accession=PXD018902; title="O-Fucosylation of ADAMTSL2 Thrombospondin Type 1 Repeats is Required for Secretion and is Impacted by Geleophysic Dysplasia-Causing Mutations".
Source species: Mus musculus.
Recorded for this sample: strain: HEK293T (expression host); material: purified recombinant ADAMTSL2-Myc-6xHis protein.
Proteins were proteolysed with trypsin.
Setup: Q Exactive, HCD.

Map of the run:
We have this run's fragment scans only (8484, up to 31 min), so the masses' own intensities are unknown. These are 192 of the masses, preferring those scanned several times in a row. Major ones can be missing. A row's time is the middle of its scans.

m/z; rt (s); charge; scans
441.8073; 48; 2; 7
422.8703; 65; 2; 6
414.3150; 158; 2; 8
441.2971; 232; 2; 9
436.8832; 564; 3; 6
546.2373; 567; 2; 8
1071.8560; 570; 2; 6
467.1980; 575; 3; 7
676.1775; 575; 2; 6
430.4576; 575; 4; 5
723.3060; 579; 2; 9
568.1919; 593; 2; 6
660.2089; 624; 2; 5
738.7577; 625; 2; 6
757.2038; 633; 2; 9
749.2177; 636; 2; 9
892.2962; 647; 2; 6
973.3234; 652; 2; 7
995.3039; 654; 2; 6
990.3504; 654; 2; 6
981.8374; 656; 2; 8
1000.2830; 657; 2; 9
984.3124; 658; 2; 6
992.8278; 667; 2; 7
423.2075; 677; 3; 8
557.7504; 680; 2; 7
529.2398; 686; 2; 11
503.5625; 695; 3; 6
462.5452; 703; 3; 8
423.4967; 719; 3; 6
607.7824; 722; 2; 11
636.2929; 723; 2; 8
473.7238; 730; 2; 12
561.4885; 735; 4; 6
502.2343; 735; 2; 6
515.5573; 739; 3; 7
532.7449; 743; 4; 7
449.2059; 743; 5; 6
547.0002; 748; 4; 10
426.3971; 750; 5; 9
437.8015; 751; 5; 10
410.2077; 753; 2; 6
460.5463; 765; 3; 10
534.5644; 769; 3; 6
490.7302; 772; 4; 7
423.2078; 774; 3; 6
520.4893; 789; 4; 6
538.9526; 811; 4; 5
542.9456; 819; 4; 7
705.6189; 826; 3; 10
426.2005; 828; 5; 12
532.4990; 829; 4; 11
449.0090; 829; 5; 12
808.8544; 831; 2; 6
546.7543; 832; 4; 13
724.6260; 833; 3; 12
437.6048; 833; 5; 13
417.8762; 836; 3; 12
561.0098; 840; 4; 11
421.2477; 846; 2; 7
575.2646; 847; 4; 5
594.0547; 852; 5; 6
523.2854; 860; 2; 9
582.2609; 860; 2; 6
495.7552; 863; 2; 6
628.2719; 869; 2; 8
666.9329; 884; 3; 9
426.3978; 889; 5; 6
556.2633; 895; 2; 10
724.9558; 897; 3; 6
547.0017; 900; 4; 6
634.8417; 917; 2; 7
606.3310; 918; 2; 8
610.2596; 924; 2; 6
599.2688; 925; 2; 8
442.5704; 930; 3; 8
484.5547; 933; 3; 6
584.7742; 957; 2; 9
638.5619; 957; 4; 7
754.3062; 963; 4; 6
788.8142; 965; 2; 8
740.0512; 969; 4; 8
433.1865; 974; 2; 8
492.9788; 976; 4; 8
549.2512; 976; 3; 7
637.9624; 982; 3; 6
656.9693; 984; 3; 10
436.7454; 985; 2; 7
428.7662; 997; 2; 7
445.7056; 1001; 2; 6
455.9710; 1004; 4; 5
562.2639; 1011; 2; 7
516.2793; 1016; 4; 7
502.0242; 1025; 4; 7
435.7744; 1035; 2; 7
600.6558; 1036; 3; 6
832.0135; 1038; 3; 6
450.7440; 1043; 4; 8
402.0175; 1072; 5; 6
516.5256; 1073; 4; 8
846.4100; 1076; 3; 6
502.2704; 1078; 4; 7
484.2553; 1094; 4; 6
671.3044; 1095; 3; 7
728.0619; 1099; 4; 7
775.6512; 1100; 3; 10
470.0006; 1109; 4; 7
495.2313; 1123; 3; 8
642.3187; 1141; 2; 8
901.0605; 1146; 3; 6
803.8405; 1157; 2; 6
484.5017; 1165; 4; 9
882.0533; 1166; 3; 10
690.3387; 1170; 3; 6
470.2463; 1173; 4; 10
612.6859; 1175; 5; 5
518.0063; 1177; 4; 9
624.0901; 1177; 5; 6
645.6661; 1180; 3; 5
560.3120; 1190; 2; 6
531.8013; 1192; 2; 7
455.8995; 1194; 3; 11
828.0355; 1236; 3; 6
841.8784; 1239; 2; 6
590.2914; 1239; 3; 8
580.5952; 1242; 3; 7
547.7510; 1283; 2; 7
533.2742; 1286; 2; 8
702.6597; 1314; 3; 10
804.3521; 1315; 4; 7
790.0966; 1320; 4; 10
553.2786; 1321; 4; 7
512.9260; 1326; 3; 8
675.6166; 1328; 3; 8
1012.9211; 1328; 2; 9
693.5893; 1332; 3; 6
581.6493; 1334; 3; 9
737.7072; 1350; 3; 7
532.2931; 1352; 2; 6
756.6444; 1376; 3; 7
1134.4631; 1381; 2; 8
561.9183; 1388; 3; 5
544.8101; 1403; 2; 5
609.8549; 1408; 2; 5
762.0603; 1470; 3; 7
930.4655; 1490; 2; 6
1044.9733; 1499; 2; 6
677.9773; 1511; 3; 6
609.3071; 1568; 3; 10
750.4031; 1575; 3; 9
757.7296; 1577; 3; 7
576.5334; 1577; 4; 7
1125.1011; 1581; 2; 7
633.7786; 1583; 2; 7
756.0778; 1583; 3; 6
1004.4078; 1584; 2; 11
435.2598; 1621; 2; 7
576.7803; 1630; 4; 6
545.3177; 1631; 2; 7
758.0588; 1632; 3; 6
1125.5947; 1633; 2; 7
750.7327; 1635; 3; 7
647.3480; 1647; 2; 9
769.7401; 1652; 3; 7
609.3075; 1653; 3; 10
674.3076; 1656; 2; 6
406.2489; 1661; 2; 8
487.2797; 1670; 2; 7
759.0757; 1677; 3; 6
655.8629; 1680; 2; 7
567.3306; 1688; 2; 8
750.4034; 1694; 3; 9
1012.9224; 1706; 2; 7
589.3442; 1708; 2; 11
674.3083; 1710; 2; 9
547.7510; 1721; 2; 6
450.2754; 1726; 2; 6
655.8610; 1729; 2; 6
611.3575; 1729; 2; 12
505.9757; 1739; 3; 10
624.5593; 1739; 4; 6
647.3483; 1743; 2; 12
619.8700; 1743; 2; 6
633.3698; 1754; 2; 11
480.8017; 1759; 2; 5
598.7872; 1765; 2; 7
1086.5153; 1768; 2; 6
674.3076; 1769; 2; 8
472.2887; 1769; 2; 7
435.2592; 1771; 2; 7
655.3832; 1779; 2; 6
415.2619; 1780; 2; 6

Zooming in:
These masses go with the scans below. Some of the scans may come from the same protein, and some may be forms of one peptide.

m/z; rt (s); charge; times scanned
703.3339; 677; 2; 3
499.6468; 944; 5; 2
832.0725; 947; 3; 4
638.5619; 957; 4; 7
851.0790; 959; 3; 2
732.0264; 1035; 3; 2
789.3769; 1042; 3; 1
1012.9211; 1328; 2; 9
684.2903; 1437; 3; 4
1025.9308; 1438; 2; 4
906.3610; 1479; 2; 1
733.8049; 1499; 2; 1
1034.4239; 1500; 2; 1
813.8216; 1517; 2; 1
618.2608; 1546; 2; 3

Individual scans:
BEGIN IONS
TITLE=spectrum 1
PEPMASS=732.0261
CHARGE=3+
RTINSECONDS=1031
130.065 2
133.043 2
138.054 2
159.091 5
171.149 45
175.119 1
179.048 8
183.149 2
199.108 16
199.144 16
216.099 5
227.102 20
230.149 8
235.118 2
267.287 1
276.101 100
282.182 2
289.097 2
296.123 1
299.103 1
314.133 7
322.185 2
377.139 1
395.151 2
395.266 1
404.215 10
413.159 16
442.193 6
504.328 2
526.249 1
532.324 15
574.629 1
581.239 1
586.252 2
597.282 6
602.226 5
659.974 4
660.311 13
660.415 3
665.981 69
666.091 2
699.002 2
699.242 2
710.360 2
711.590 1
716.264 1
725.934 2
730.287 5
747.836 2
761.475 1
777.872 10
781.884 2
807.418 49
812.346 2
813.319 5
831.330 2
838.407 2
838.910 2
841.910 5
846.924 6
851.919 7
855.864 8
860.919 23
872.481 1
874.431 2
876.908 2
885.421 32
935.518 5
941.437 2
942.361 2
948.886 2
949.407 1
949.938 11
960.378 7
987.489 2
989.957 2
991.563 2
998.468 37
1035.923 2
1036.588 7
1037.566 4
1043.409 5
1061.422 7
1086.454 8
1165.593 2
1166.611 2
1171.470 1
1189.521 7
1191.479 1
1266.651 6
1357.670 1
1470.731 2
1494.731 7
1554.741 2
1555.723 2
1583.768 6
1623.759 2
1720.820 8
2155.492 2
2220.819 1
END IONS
Fragment assignments: 179.048 (y1+) | 276.101 (y2+) | 413.159 (y3+) | 526.249 (y4+) | 597.282 (y5+) | 710.360 (y6+) | 807.418 (y7+) | 404.215 (y7++) | 935.518 (y8+) | 1165.593 (y10+) | 1266.651 (y11+) | 1554.741 (y13+) | 777.872 (y13++) | 841.910 (y14++) | 885.421 (y15++) | 949.938 (y16++) | 998.468 (y17++) | 665.981 (y17+++) | 699.002 (y18+++) | 199.144 (b2+) | 395.151 (y3-H2O+) | 876.908 (y15-NH3++) | 941.437 (y16-NH3++) | 989.957 (y17-NH3++) | 171.149 (a2+) | 199.108 (internal PE-CO) | 216.099 (internal SQ) | 227.102 (internal PE) | 230.149 (internal TK) | 235.118 (internal HP) | 282.182 (internal PLA) | 289.097 (internal QC(+57.02)) | 296.123 (internal PES-H2O) | 314.133 (internal PES) | 322.185 (internal AIH) | 395.266 (internal PLAI) | 442.193 (internal PESQ) | 532.324 (internal PLAIH) | 602.226 (internal PESQC(+57.02)) | 730.287 (internal PESQC(+57.02)Q) | 133.043 (imm. C(cam))
Putative peptide: VVPESQC(+57.02)QTETKPLAIHPC(+57.02) (0.99)
From: ADAMTS-like protein 2 (Adamtsl2, Q7TSK7)

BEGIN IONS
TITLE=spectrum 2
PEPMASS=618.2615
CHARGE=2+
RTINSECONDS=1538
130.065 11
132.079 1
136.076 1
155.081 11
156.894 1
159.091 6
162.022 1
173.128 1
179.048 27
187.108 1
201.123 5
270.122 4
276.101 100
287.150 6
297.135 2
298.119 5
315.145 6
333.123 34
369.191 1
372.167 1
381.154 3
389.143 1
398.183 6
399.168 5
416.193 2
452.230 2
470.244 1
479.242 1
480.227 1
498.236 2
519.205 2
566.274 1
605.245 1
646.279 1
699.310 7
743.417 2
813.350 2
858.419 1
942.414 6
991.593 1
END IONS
Fragment assignments: 179.048 (y1+) | 276.101 (y2+) | 333.123 (y3+) | 519.205 (y4+) | 315.145 (b2+) | 416.193 (b3+) | 297.135 (b2-H2O+) | 298.119 (b2-NH3+) | 398.183 (b3-H2O+) | 399.168 (b3-NH3+) | 498.236 (b4-NH3+) | 699.310 (b6-H2O+) | 942.414 (b8-H2O+) | 287.150 (a2+) | 155.081 (internal GP) | 173.128 (internal TV-CO) | 187.108 (internal VS) | 201.123 (internal TV) | 389.143 (internal SDW) | 159.091 (imm. W)
Putative peptide: QWTVSDWGPC(+57.02) (0.99)
From: ADAMTS-like protein 2 (Adamtsl2, Q7TSK7)

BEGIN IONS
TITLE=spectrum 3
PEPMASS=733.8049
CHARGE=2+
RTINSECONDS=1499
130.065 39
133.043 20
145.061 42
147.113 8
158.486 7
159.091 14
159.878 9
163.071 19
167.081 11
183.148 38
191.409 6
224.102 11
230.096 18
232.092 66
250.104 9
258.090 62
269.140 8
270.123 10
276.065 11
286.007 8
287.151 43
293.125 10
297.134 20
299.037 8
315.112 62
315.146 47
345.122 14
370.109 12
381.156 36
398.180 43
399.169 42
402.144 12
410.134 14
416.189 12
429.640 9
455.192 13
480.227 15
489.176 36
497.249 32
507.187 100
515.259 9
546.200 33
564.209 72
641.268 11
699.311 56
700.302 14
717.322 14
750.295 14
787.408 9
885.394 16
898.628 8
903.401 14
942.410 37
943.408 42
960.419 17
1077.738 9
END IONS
Compared with scan 2, the neutral mass is about 231.09 Da heavier. The peaks in common include that scan's b2+ and b3+. Shifted by that mass: that scan's y1+ to 410.134 (y4+ here), y2+ to 507.187 (y5+ here), y3+ to 564.209 (y6+ here), y4+ to 750.295 (y7+ here).
Fragment assignments: 163.071 (y2+) | 250.104 (y3+) | 410.134 (y4+) | 507.187 (y5+) | 564.209 (y6+) | 750.295 (y7+) | 315.146 (b2+) | 416.189 (b3+) | 515.259 (b4+) | 717.322 (b6+) | 903.401 (b7+) | 960.419 (b8+) | 145.061 (y2-H2O+) | 232.092 (y3-H2O+) | 489.176 (y5-H2O+) | 546.200 (y6-H2O+) | 297.134 (b2-H2O+) | 398.180 (b3-H2O+) | 399.169 (b3-NH3+) | 497.249 (b4-H2O+) | 699.311 (b6-H2O+) | 885.394 (b7-H2O+) | 942.410 (b8-H2O+) | 287.151 (a2+) | 230.096 (internal PC(+57.02)-CO) | 258.090 (internal PC(+57.02)) | 315.112 (internal GPC(+57.02)) | 345.122 (internal PC(+57.02)S) | 402.144 (internal GPC(+57.02)S) | 133.043 (imm. C(cam)) | 159.091 (imm. W) | 943.408 (b8-H2O+ 13C)
Putative peptide: QWTVSDWGPC(+57.02)SGS (0.99)
From: ADAMTS-like protein 2 (Adamtsl2, Q7TSK7)

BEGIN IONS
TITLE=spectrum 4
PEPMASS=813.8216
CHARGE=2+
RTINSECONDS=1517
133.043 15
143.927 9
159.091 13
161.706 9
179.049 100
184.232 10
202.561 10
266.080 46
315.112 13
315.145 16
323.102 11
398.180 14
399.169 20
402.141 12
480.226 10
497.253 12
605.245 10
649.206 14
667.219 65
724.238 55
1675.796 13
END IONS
Against scan 3, the neutral mass is about 160.03 Da heavier. Recurring here: that scan's b2+. Shifted by that mass: that scan's y2+ to 323.102 (y3+ here), y5+ to 667.219 (y6+ here), y6+ to 724.238 (y7+ here).
Fragment assignments: 179.049 (y1+) | 266.080 (y2+) | 323.102 (y3+) | 667.219 (y6+) | 724.238 (y7+) | 315.145 (b2+) | 649.206 (y6-H2O+) | 398.180 (b3-H2O+) | 399.169 (b3-NH3+) | 497.253 (b4-H2O+) | 315.112 (internal GPC(+57.02)) | 402.141 (internal GPC(+57.02)S) | 133.043 (imm. C(cam)) | 159.091 (imm. W)
Putative peptide: QWTVSDWGPC(+57.02)SGSC(+57.02) (0.90)
From: ADAMTS-like protein 2 (Adamtsl2, Q7TSK7)

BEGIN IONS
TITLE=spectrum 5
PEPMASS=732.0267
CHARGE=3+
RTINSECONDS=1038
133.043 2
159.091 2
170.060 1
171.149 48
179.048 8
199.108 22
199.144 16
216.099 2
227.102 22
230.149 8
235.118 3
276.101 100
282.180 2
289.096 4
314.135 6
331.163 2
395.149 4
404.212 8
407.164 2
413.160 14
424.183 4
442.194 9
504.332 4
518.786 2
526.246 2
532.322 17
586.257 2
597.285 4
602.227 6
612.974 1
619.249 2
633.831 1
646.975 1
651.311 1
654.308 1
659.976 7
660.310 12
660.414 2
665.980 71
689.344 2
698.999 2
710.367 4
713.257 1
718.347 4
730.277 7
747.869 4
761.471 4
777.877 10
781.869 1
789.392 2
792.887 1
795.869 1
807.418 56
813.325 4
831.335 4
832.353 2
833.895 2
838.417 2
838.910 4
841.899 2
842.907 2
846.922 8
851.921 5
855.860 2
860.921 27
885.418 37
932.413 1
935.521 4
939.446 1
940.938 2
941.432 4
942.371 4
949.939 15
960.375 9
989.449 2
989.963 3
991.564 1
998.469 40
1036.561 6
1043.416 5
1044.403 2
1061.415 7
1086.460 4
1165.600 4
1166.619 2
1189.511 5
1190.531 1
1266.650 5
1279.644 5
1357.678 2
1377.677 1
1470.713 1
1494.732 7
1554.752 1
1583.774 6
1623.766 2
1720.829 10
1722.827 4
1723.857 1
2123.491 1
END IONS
Same precursor as scan 1 and at about the same time. Shared peaks include scan 1's y13+, y13++, y14++, y15++, y16++, y17++, y17+++ and y18+++.
Fragment assignments: 179.048 (y1+) | 276.101 (y2+) | 413.160 (y3+) | 526.246 (y4+) | 597.285 (y5+) | 710.367 (y6+) | 807.418 (y7+) | 404.212 (y7++) | 935.521 (y8+) | 1036.561 (y9+) | 518.786 (y9++) | 1165.600 (y10+) | 1266.650 (y11+) | 633.831 (y11++) | 1554.752 (y13+) | 777.877 (y13++) | 841.899 (y14++) | 885.418 (y15++) | 949.939 (y16++) | 998.469 (y17++) | 665.980 (y17+++) | 698.999 (y18+++) | 199.144 (b2+) | 395.149 (y3-H2O+) | 1377.677 (y12-NH3+) | 689.344 (y12-NH3++) | 940.938 (y16-H2O++) | 941.432 (y16-NH3++) | 989.449 (y17-H2O++) | 989.963 (y17-NH3++) | 171.149 (a2+) | 199.108 (internal PE-CO) | 216.099 (internal SQ) | 227.102 (internal PE) | 230.149 (internal TK) | 235.118 (internal HP) | 282.180 (internal PLA) | 289.096 (internal QC(+57.02)) | 314.135 (internal PES) | 442.194 (internal PESQ) | 532.322 (internal PLAIH) | 602.227 (internal PESQC(+57.02)) | 730.277 (internal PESQC(+57.02)Q) | 133.043 (imm. C(cam))
Putative peptide: VVPESQC(+57.02)QTETKPLAIHPC(+57.02) (0.99)
From: ADAMTS-like protein 2 (Adamtsl2, Q7TSK7)

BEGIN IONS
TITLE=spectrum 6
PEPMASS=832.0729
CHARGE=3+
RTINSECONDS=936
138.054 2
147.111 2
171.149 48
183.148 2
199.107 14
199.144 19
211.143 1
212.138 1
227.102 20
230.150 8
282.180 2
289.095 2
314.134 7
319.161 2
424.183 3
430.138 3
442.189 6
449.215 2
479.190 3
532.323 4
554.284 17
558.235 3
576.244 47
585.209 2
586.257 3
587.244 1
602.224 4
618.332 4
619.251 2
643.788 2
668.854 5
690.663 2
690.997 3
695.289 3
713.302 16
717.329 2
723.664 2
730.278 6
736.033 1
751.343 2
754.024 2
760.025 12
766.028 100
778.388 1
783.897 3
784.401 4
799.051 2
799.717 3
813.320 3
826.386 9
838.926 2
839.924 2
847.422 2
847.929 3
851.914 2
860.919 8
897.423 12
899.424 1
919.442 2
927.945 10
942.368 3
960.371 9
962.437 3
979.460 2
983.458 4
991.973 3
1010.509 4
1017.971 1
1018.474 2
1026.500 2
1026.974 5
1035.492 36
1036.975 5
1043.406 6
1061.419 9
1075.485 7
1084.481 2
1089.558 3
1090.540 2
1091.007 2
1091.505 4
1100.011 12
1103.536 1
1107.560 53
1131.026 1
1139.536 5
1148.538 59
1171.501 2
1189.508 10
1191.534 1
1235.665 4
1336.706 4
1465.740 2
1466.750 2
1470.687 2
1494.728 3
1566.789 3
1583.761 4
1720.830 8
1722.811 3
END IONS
Relative to scan 5, this peptide measures about 300.14 Da heavier. The peaks in common include scan 5's b2+. Shifted by that mass: that scan's y1+ to 479.190 (y4+ here), y2+ to 576.244 (y5+ here), y3+ to 713.302 (y6+ here), y4+ to 826.386 (y7+ here), y5+ to 897.423 (y8+ here).
Fragment assignments: 147.111 (y1+) | 319.161 (y3+) | 479.190 (y4+) | 576.244 (y5+) | 713.302 (y6+) | 826.386 (y7+) | 897.423 (y8+) | 449.215 (y8++) | 1010.509 (y9+) | 1107.560 (y10+) | 554.284 (y10++) | 1235.665 (y11+) | 618.332 (y11++) | 1336.706 (y12+) | 668.854 (y12++) | 1465.740 (y13+) | 1566.789 (y14+) | 783.897 (y14++) | 847.929 (y15++) | 927.945 (y16++) | 991.973 (y17++) | 1035.492 (y18++) | 1100.011 (y19++) | 1148.538 (y20++) | 766.028 (y20+++) | 799.051 (y21+++) | 199.144 (b2+) | 558.235 (y5-H2O+) | 695.289 (y6-H2O+) | 1089.558 (y10-H2O+) | 1090.540 (y10-NH3+) | 838.926 (y15-H2O++) | 983.458 (y17-NH3++) | 1026.974 (y18-NH3++) | 1091.007 (y19-H2O++) | 1091.505 (y19-NH3++) | 1139.536 (y20-H2O++) | 171.149 (a2+) | 183.148 (internal PL-CO) | 199.107 (internal PE-CO) | 211.143 (internal PL) | 212.138 (internal TK-H2O) | 227.102 (internal PE) | 230.150 (internal TK) | 282.180 (internal PLA) | 289.095 (internal QC(+57.02)) | 314.134 (internal PES) | 430.138 (internal PC(+57.02)GD) | 442.189 (internal PESQ) | 532.323 (internal PLAIH) | 602.224 (internal PESQC(+57.02)) | 730.278 (internal PESQC(+57.02)Q) | 784.401 (y14++ 13C) | 1466.750 (y13+ 13C)
Putative peptide: VVPESQC(+57.02)QTETKPLAIHPC(+57.02)GDK (0.99)
From: ADAMTS-like protein 2 (Adamtsl2, Q7TSK7)

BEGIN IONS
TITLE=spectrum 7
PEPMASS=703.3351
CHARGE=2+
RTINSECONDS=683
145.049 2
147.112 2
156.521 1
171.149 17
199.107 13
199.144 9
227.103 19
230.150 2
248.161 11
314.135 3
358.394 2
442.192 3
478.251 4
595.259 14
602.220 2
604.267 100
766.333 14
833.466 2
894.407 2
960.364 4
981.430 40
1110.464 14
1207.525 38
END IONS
Against scan 1, the neutral mass is about 788.40 Da lighter. Shared peaks include that scan's b2+. Shifted by that mass, divided by the ion's charge: scan 1's y8+ to 147.112 (y1+ here), y11+ to 478.251 (y4+ here), y13+ to 766.333 (y6+ here), y17++ to 604.267 (y10++ here).
Fragment assignments: 147.112 (y1+) | 248.161 (y2+) | 478.251 (y4+) | 766.333 (y6+) | 894.407 (y7+) | 981.430 (y8+) | 1110.464 (y9+) | 1207.525 (y10+) | 604.267 (y10++) | 199.144 (b2+) | 230.150 (y2-H2O+) | 595.259 (y10-H2O++) | 171.149 (a2+) | 199.107 (internal PE-CO) | 227.103 (internal PE) | 314.135 (internal PES) | 442.192 (internal PESQ) | 602.220 (internal PESQC(+57.02))
Putative peptide: VVPESQC(+57.02)QTETK (0.99)
From: ADAMTS-like protein 2 (Adamtsl2, Q7TSK7)

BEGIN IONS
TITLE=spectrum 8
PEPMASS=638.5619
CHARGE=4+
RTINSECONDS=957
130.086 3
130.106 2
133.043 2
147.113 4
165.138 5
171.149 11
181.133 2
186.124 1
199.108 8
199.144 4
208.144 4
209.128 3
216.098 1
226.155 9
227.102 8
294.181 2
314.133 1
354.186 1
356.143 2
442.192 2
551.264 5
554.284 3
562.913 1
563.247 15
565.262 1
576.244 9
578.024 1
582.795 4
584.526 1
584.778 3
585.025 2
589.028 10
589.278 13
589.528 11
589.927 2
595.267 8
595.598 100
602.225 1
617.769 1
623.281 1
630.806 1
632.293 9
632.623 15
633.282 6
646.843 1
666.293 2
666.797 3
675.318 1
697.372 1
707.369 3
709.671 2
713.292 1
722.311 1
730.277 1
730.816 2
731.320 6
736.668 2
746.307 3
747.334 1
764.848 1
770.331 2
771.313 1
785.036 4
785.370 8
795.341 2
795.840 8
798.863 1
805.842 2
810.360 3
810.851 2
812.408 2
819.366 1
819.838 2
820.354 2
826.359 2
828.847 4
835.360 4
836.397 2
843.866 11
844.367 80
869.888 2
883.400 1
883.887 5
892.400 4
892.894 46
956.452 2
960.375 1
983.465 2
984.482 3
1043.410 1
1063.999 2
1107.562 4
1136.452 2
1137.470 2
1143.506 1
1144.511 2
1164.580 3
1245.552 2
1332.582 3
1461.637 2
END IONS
Fragment assignments: 147.113 (y1+) | 576.244 (y5+) | 770.331 (y6+) | 883.400 (y7+) | 1164.580 (y10+) | 582.795 (y10++) | 646.843 (y11++) | 697.372 (y12++) | 812.408 (y14++) | 956.452 (y16++) | 1063.999 (y18++) | 709.671 (y18+++) | 785.036 (y20+++) | 589.028 (y20++++) | 199.144 (b2+) | 130.086 (y1-NH3+) | 181.133 (b2-H2O+) | 171.149 (a2+) | 133.043 (imm. C(cam)) | 589.278 (y20++++ 13C) | 589.528 (y20++++ 13C2) | 785.370 (y20+++ 13C)
Putative peptide: VVPESQC(+57.02)QTETKPLAIH(+57.02)PC(+57.02)GDK (0.35)
From: ADAMTS-like protein 2 (Adamtsl2, Q7TSK7), if the peptide is right

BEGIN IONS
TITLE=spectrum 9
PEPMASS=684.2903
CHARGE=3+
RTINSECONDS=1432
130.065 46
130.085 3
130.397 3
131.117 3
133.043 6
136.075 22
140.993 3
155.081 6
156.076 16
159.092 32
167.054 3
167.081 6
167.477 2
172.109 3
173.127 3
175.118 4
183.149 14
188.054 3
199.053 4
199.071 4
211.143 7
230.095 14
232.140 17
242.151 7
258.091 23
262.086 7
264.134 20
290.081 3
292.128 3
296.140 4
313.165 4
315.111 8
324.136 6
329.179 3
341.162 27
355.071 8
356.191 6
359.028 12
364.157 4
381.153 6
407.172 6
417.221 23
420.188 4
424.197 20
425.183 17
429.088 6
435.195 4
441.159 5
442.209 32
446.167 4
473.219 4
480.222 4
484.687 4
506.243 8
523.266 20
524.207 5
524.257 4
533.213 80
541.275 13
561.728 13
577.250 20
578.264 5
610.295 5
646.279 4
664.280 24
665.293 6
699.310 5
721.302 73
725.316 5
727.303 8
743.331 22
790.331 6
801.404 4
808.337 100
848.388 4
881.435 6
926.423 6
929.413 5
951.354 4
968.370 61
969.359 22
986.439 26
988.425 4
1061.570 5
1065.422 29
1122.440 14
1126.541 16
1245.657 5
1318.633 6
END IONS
Fragment assignments: 175.118 (y1+) | 232.140 (y2+) | 417.221 (y4+) | 577.250 (y5+) | 664.280 (y6+) | 721.302 (y7+) | 808.337 (y8+) | 968.370 (y9+) | 484.687 (y9++) | 1065.422 (y10+) | 533.213 (y10++) | 1122.440 (y11+) | 561.728 (y11++) | 155.081 (b1+) | 341.162 (b2+) | 442.209 (b3+) | 541.275 (b4+) | 743.331 (b6+) | 929.413 (b7+) | 986.439 (b8+) | 646.279 (y6-H2O+) | 790.331 (y8-H2O+) | 524.207 (y10-H2O++) | 324.136 (b2-NH3+) | 424.197 (b3-H2O+) | 425.183 (b3-NH3+) | 523.266 (b4-H2O+) | 524.257 (b4-NH3+) | 610.295 (b5-H2O+) | 725.316 (b6-H2O+) | 313.165 (a2+) | 230.095 (internal PC(+57.02)-CO) | 258.091 (internal PC(+57.02)) | 315.111 (internal GPC(+57.02)) | 446.167 (internal SDWG) | 133.043 (imm. C(cam)) | 159.092 (imm. W)
Putative peptide: (+26.02)-QWTVSDWGPC(+57.02)SGSC(+57.02)GQGR (0.90)
From: ADAMTS-like protein 2 (Adamtsl2, Q7TSK7)

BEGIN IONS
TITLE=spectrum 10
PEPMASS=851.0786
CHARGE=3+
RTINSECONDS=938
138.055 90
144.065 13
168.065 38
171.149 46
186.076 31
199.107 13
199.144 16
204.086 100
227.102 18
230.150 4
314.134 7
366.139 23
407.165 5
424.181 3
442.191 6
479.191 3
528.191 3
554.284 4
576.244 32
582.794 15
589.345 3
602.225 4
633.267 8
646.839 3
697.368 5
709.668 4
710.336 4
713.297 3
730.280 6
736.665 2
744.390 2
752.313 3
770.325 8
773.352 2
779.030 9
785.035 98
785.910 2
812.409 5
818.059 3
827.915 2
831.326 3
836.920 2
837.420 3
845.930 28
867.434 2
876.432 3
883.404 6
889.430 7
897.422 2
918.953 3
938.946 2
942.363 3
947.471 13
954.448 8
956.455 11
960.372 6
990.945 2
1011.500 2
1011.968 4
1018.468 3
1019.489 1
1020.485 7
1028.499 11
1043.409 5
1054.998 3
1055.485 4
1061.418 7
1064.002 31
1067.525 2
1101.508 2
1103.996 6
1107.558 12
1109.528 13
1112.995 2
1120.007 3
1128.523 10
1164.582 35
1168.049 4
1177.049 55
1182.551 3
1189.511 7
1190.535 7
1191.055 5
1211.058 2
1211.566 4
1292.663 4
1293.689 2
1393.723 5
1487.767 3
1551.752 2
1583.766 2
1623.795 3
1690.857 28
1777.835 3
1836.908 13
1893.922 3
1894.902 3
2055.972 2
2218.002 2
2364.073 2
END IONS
Relative to scan 6, the neutral mass is about 57.02 Da heavier. The peaks in common include that scan's b2+, y4+ and y5+. Moved by the same mass: that scan's y6+ to 770.325, y7+ to 883.404, y8+ to 954.448, y9+ to 1067.525, y10+ to 1164.582.
Fragment assignments: 479.191 (y4+) | 576.244 (y5+) | 770.325 (y6+) | 883.404 (y7+) | 954.448 (y8+) | 1067.525 (y9+) | 1164.582 (y10+) | 582.794 (y10++) | 1292.663 (y11+) | 646.839 (y11++) | 1393.723 (y12+) | 697.368 (y12++) | 812.409 (y14++) | 876.432 (y15++) | 956.455 (y16++) | 1020.485 (y17++) | 1064.002 (y18++) | 1128.523 (y19++) | 1177.049 (y20++) | 785.035 (y20+++) | 818.059 (y21+++) | 199.144 (b2+) | 752.313 (y6-H2O+) | 867.434 (y15-H2O++) | 1011.968 (y17-NH3++) | 1054.998 (y18-H2O++) | 1055.485 (y18-NH3++) | 1120.007 (y19-NH3++) | 1168.049 (y20-H2O++) | 171.149 (a2+) | 314.134 (internal PES) | 442.191 (internal PESQ) | 589.345 (internal PLAIH(+57.02)) | 602.225 (internal PESQC(+57.02)) | 730.280 (internal PESQC(+57.02)Q)
Putative peptide: VVPESQC(+57.02)QTETKPLAIH(+57.02)PC(+57.02)GDK (0.75)
From: ADAMTS-like protein 2 (Adamtsl2, Q7TSK7), if the peptide is right

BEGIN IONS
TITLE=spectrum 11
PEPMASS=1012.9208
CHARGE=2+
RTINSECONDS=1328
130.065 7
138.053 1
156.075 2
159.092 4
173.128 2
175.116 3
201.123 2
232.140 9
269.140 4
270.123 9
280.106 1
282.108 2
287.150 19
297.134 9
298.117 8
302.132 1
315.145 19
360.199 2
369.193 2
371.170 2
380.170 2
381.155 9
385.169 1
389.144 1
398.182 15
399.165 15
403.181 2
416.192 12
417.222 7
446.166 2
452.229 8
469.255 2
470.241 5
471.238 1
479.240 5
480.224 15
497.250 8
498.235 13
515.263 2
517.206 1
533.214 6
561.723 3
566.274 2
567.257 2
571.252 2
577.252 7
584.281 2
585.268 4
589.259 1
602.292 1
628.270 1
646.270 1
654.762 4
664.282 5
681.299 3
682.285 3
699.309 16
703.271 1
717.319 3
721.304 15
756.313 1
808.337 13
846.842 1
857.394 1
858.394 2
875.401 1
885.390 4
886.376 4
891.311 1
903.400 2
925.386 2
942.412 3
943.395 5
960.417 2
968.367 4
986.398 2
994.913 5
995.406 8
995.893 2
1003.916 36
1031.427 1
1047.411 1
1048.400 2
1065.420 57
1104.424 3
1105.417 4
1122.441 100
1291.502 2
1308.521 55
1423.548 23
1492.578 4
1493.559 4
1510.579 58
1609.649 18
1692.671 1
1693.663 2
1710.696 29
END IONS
Against scan 9, this peptide measures about 26.02 Da lighter. Recurring here: that scan's y6+, y7+, y8+, y9+, y10+, y10++, y11+ and y11++. Moved by the same mass: scan 9's b2+ to 315.145, b3+ to 416.192, b4+ to 515.263, b6+ to 717.319, b7+ to 903.400.
Fragment assignments: 175.116 (y1+) | 232.140 (y2+) | 360.199 (y3+) | 417.222 (y4+) | 577.252 (y5+) | 664.282 (y6+) | 721.304 (y7+) | 808.337 (y8+) | 968.367 (y9+) | 1065.420 (y10+) | 533.214 (y10++) | 1122.441 (y11+) | 561.723 (y11++) | 1308.521 (y12+) | 654.762 (y12++) | 1423.548 (y13+) | 1510.579 (y14+) | 1609.649 (y15+) | 1710.696 (y16+) | 315.145 (b2+) | 416.192 (b3+) | 515.263 (b4+) | 602.292 (b5+) | 717.319 (b6+) | 903.400 (b7+) | 960.417 (b8+) | 646.270 (y6-H2O+) | 1047.411 (y10-H2O+) | 1048.400 (y10-NH3+) | 1104.424 (y11-H2O+) | 1105.417 (y11-NH3+) | 1291.502 (y12-NH3+) | 703.271 (y13-H2O++) | 1492.578 (y14-H2O+) | 1493.559 (y14-NH3+) | 1692.671 (y16-H2O+) | 1693.663 (y16-NH3+) | 846.842 (y16-H2O++) | 297.134 (b2-H2O+) | 298.117 (b2-NH3+) | 398.182 (b3-H2O+) | 399.165 (b3-NH3+) | 497.250 (b4-H2O+) | 498.235 (b4-NH3+) | 584.281 (b5-H2O+) | 585.268 (b5-NH3+) | 699.309 (b6-H2O+) | 885.390 (b7-H2O+) | 886.376 (b7-NH3+) | 942.412 (b8-H2O+) | 943.395 (b8-NH3+) | 287.150 (a2+) | 875.401 (a7+) | 1003.916 (precursor-H2O++) | 173.128 (internal TV-CO) | 201.123 (internal TV) | 302.132 (internal VSD) | 389.144 (internal SDW) | 403.181 (internal TVSD) | 446.166 (internal SDWG) | 159.092 (imm. W)
Putative peptide: QWTVSDWGPC(+57.02)SGSC(+57.02)GQGR (0.99)
From: ADAMTS-like protein 2 (Adamtsl2, Q7TSK7)

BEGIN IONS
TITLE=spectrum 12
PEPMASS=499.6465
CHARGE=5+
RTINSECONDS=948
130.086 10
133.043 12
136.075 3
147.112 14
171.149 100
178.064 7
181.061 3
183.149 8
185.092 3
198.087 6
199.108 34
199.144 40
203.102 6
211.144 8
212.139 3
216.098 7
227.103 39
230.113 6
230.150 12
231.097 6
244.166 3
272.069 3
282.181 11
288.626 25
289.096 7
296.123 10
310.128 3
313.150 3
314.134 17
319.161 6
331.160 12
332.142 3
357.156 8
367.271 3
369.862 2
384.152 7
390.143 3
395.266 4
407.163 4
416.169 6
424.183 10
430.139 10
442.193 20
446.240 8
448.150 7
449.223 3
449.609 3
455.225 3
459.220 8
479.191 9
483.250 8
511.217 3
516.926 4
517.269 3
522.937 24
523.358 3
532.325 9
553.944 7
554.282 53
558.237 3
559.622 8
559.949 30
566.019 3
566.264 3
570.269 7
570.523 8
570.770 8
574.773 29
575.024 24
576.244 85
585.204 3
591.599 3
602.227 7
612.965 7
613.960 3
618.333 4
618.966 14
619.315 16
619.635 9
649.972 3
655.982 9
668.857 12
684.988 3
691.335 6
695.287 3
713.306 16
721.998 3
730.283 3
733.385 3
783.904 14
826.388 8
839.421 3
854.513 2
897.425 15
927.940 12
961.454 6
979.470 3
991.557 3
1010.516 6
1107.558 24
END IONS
The same neutral mass as scan 6, in a different charge state and at about the same time. Shared peaks include that scan's y8+, y9+, y10+, y10++, y11++, y12++, y14++ and y16++.
Fragment assignments: 147.112 (y1+) | 319.161 (y3+) | 479.191 (y4+) | 576.244 (y5+) | 288.626 (y5++) | 713.306 (y6+) | 357.156 (y6++) | 826.388 (y7+) | 897.425 (y8+) | 1010.516 (y9+) | 1107.558 (y10+) | 554.282 (y10++) | 369.862 (y10+++) | 618.333 (y11++) | 668.857 (y12++) | 446.240 (y12+++) | 733.385 (y13++) | 783.904 (y14++) | 522.937 (y14+++) | 927.940 (y16++) | 618.966 (y16+++) | 199.144 (b2+) | 130.086 (y1-NH3+) | 231.097 (y4-H2O++) | 558.237 (y5-H2O+) | 695.287 (y6-H2O+) | 839.421 (y15-NH3++) | 171.149 (a2+) | 183.149 (internal PL-CO) | 198.087 (internal SQ-H2O) | 199.108 (internal PE-CO) | 211.144 (internal PL) | 212.139 (internal TK-H2O) | 216.098 (internal SQ) | 227.103 (internal PE) | 230.113 (internal QT) | 230.150 (internal TK) | 282.181 (internal PLA) | 289.096 (internal QC(+57.02)) | 296.123 (internal PES-H2O) | 314.134 (internal PES) | 390.143 (internal C(+57.02)QT) | 395.266 (internal PLAI) | 430.139 (internal PC(+57.02)GD) | 442.193 (internal PESQ) | 532.325 (internal PLAIH) | 602.227 (internal PESQC(+57.02)) | 730.283 (internal PESQC(+57.02)Q) | 133.043 (imm. C(cam))
Putative peptide: VVPESQC(+57.02)QTETKPLAIHPC(+57.02)GDK (0.99)
From: ADAMTS-like protein 2 (Adamtsl2, Q7TSK7)

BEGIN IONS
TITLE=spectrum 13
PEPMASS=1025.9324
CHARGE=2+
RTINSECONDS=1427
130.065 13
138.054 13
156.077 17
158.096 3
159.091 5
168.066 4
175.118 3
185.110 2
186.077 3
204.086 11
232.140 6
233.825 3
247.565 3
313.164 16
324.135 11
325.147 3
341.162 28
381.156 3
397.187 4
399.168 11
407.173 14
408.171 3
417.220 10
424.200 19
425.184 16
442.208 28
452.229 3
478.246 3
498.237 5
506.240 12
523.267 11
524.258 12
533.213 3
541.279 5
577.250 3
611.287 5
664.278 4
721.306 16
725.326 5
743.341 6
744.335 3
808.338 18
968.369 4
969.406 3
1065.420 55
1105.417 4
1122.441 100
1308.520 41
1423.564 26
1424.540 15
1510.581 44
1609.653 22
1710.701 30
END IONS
Fragment assignments: 175.118 (y1+) | 232.140 (y2+) | 417.220 (y4+) | 577.250 (y5+) | 664.278 (y6+) | 721.306 (y7+) | 808.338 (y8+) | 968.369 (y9+) | 1065.420 (y10+) | 533.213 (y10++) | 1122.441 (y11+) | 1308.520 (y12+) | 1423.564 (y13+) | 1510.581 (y14+) | 1609.653 (y15+) | 1710.701 (y16+) | 341.162 (b2+) | 442.208 (b3+) | 541.279 (b4+) | 743.341 (b6+) | 1105.417 (y11-NH3+) | 324.135 (b2-NH3+) | 424.200 (b3-H2O+) | 425.184 (b3-NH3+) | 523.267 (b4-H2O+) | 611.287 (b5-NH3+) | 725.326 (b6-H2O+) | 969.406 (b8-NH3+) | 313.164 (a2+) | 159.091 (imm. W)
Putative peptide: (+26.02)-QWTVSDWGPC(+57.02)SGSC(+57.02)GQGR (0.50)
From: ADAMTS-like protein 2 (Adamtsl2, Q7TSK7), if the peptide is right

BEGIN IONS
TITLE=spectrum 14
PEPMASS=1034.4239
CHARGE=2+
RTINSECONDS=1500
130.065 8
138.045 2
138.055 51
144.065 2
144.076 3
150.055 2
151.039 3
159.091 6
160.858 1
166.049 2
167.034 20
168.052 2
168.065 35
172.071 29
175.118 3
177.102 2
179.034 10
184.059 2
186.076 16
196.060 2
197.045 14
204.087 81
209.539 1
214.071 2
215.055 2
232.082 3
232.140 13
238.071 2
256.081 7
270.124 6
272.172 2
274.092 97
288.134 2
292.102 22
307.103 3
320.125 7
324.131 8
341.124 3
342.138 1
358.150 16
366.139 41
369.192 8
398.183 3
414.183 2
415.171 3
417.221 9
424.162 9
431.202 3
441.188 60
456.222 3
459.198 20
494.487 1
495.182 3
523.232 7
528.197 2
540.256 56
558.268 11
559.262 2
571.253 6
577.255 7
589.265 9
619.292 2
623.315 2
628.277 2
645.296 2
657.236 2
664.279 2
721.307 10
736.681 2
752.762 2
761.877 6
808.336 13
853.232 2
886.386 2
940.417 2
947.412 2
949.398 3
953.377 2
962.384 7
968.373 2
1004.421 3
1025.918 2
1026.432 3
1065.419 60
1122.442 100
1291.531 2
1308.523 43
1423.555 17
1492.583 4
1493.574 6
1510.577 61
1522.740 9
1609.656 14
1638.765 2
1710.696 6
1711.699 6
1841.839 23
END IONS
Against scan 11, this peptide measures about 43.01 Da heavier. The peaks in common include that scan's y9+, y10+, y11+, y12+, y13+, y14+, y15+ and y16+. Shifted by that mass: scan 11's b2+ to 358.150, b3+ to 459.198, b4+ to 558.268, b5+ to 645.296.
Fragment assignments: 175.118 (y1+) | 232.140 (y2+) | 417.221 (y4+) | 577.255 (y5+) | 664.279 (y6+) | 721.307 (y7+) | 808.336 (y8+) | 968.373 (y9+) | 1065.419 (y10+) | 1122.442 (y11+) | 1308.523 (y12+) | 1423.555 (y13+) | 1510.577 (y14+) | 1609.656 (y15+) | 1710.696 (y16+) | 172.071 (b1+) | 358.150 (b2+) | 459.198 (b3+) | 558.268 (b4+) | 645.296 (b5+) | 1492.583 (y14-H2O+) | 1493.574 (y14-NH3+) | 341.124 (b2-NH3+) | 441.188 (b3-H2O+) | 540.256 (b4-H2O+) | 628.277 (b5-NH3+) | 144.076 (a1+) | 431.202 (a3+) | 1025.918 (precursor-NH3++) | 270.124 (internal WT-H2O) | 288.134 (internal WT) | 159.091 (imm. W) | 1711.699 (y16+ 13C)
Putative peptide: (+43.01)-QWTVSDWGPC(+57.02)SGSC(+57.02)GQGR (0.90)
From: ADAMTS-like protein 2 (Adamtsl2, Q7TSK7)

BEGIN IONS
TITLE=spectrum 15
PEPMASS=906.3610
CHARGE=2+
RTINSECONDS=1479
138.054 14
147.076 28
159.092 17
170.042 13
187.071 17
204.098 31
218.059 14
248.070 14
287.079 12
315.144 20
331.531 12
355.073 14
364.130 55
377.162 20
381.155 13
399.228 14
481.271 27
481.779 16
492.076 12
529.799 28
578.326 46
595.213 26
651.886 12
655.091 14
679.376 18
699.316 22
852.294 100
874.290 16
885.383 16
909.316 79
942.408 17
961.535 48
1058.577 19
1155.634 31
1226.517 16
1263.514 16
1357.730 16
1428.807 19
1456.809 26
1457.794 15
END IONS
Compared with scan 4, the neutral mass is about 185.08 Da heavier. The peaks in common include scan 4's b2+. Moved by the same mass: scan 4's y1+ to 364.130 (y3+ here), y6+ to 852.294 (y8+ here), y7+ to 909.316 (y9+ here).
Fragment assignments: 147.076 (y1+) | 204.098 (y2+) | 364.130 (y3+) | 595.213 (y6+) | 852.294 (y8+) | 909.316 (y9+) | 315.144 (b2+) | 187.071 (y2-NH3+) | 885.383 (b7-H2O+) | 942.408 (b8-H2O+) | 218.059 (internal C(+57.02)G) | 248.070 (internal C(+57.02)S) | 159.092 (imm. W)
Putative peptide: QWTVSDWGPC(+57.02)SGSC(+57.02)GQ (0.90)
From: ADAMTS-like protein 2 (Adamtsl2, Q7TSK7)

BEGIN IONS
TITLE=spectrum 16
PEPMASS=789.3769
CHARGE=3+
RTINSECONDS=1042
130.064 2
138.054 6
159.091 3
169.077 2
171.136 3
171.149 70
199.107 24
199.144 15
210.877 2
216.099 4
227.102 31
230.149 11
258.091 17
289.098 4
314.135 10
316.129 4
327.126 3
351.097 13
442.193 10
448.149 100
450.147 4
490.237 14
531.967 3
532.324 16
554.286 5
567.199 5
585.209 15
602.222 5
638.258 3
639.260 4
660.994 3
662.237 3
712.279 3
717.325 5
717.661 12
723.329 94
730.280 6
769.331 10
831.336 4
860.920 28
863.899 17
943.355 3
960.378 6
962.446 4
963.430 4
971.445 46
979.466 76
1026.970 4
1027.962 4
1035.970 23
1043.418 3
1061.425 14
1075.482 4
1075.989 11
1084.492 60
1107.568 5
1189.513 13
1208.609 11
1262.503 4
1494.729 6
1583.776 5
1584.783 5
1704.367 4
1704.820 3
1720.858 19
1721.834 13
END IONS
Compared with scan 12, the neutral mass is about 128.09 Da lighter. Shared peaks include scan 12's b2+. Shifted by that mass: scan 12's y4+ to 351.097 (y3+ here), y5+ to 448.149 (y4+ here), y6+ to 585.209 (y5+ here), y8+ to 769.331 (y7+ here), y10+ to 979.466 (y9+ here).
Fragment assignments: 351.097 (y3+) | 448.149 (y4+) | 585.209 (y5+) | 769.331 (y7+) | 979.466 (y9+) | 490.237 (y9++) | 1107.568 (y10+) | 554.286 (y10++) | 1208.609 (y11+) | 863.899 (y15++) | 971.445 (y17++) | 1035.970 (y18++) | 1084.492 (y19++) | 723.329 (y19+++) | 199.144 (b2+) | 567.199 (y5-H2O+) | 962.446 (y17-H2O++) | 1026.970 (y18-H2O++) | 1075.482 (y19-H2O++) | 171.149 (a2+) | 199.107 (internal PE-CO) | 216.099 (internal SQ) | 227.102 (internal PE) | 230.149 (internal TK) | 258.091 (internal PC(+57.02)) | 289.098 (internal QC(+57.02)) | 314.135 (internal PES) | 442.193 (internal PESQ) | 532.324 (internal PLAIH) | 602.222 (internal PESQC(+57.02)) | 730.280 (internal PESQC(+57.02)Q)
Putative peptide: VVPESQC(+57.02)QTETKPLAIHPC(+57.02)GD (0.99)
From: ADAMTS-like protein 2 (Adamtsl2, Q7TSK7)

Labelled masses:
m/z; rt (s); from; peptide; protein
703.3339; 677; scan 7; VVPESQC(+57.02)QTETK; Adamtsl2
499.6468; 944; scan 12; VVPESQC(+57.02)QTETKPLAIHPC(+57.02)GDK; Adamtsl2
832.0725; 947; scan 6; VVPESQC(+57.02)QTETKPLAIHPC(+57.02)GDK; Adamtsl2
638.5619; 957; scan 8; VVPESQC(+57.02)QTETKPLAIH(+57.02)PC(+57.02)GDK (only a guess); Adamtsl2, if the peptide is right
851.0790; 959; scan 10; VVPESQC(+57.02)QTETKPLAIH(+57.02)PC(+57.02)GDK (uncertain); Adamtsl2, if the peptide is right
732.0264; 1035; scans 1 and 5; VVPESQC(+57.02)QTETKPLAIHPC(+57.02); Adamtsl2
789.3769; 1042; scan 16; VVPESQC(+57.02)QTETKPLAIHPC(+57.02)GD; Adamtsl2
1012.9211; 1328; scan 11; QWTVSDWGPC(+57.02)SGSC(+57.02)GQGR; Adamtsl2
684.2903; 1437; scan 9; (+26.02)-QWTVSDWGPC(+57.02)SGSC(+57.02)GQGR; Adamtsl2
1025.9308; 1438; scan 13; (+26.02)-QWTVSDWGPC(+57.02)SGSC(+57.02)GQGR (only a guess); Adamtsl2, if the peptide is right
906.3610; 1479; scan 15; QWTVSDWGPC(+57.02)SGSC(+57.02)GQ; Adamtsl2
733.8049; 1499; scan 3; QWTVSDWGPC(+57.02)SGS; Adamtsl2
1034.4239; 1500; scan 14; (+43.01)-QWTVSDWGPC(+57.02)SGSC(+57.02)GQGR; Adamtsl2
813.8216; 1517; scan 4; QWTVSDWGPC(+57.02)SGSC(+57.02); Adamtsl2
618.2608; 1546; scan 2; QWTVSDWGPC(+57.02); Adamtsl2

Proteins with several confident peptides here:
- Scans 1, 2, 3, 4, 5, 6, 7, 9, 11, 12, 14, 15 and 16: 9 peptides of ADAMTS-like protein 2 (Adamtsl2, Q7TSK7). These scans cover residues 746-763 and 777-798 of its 957 residues. Scans 8, 10 and 13 may belong here too.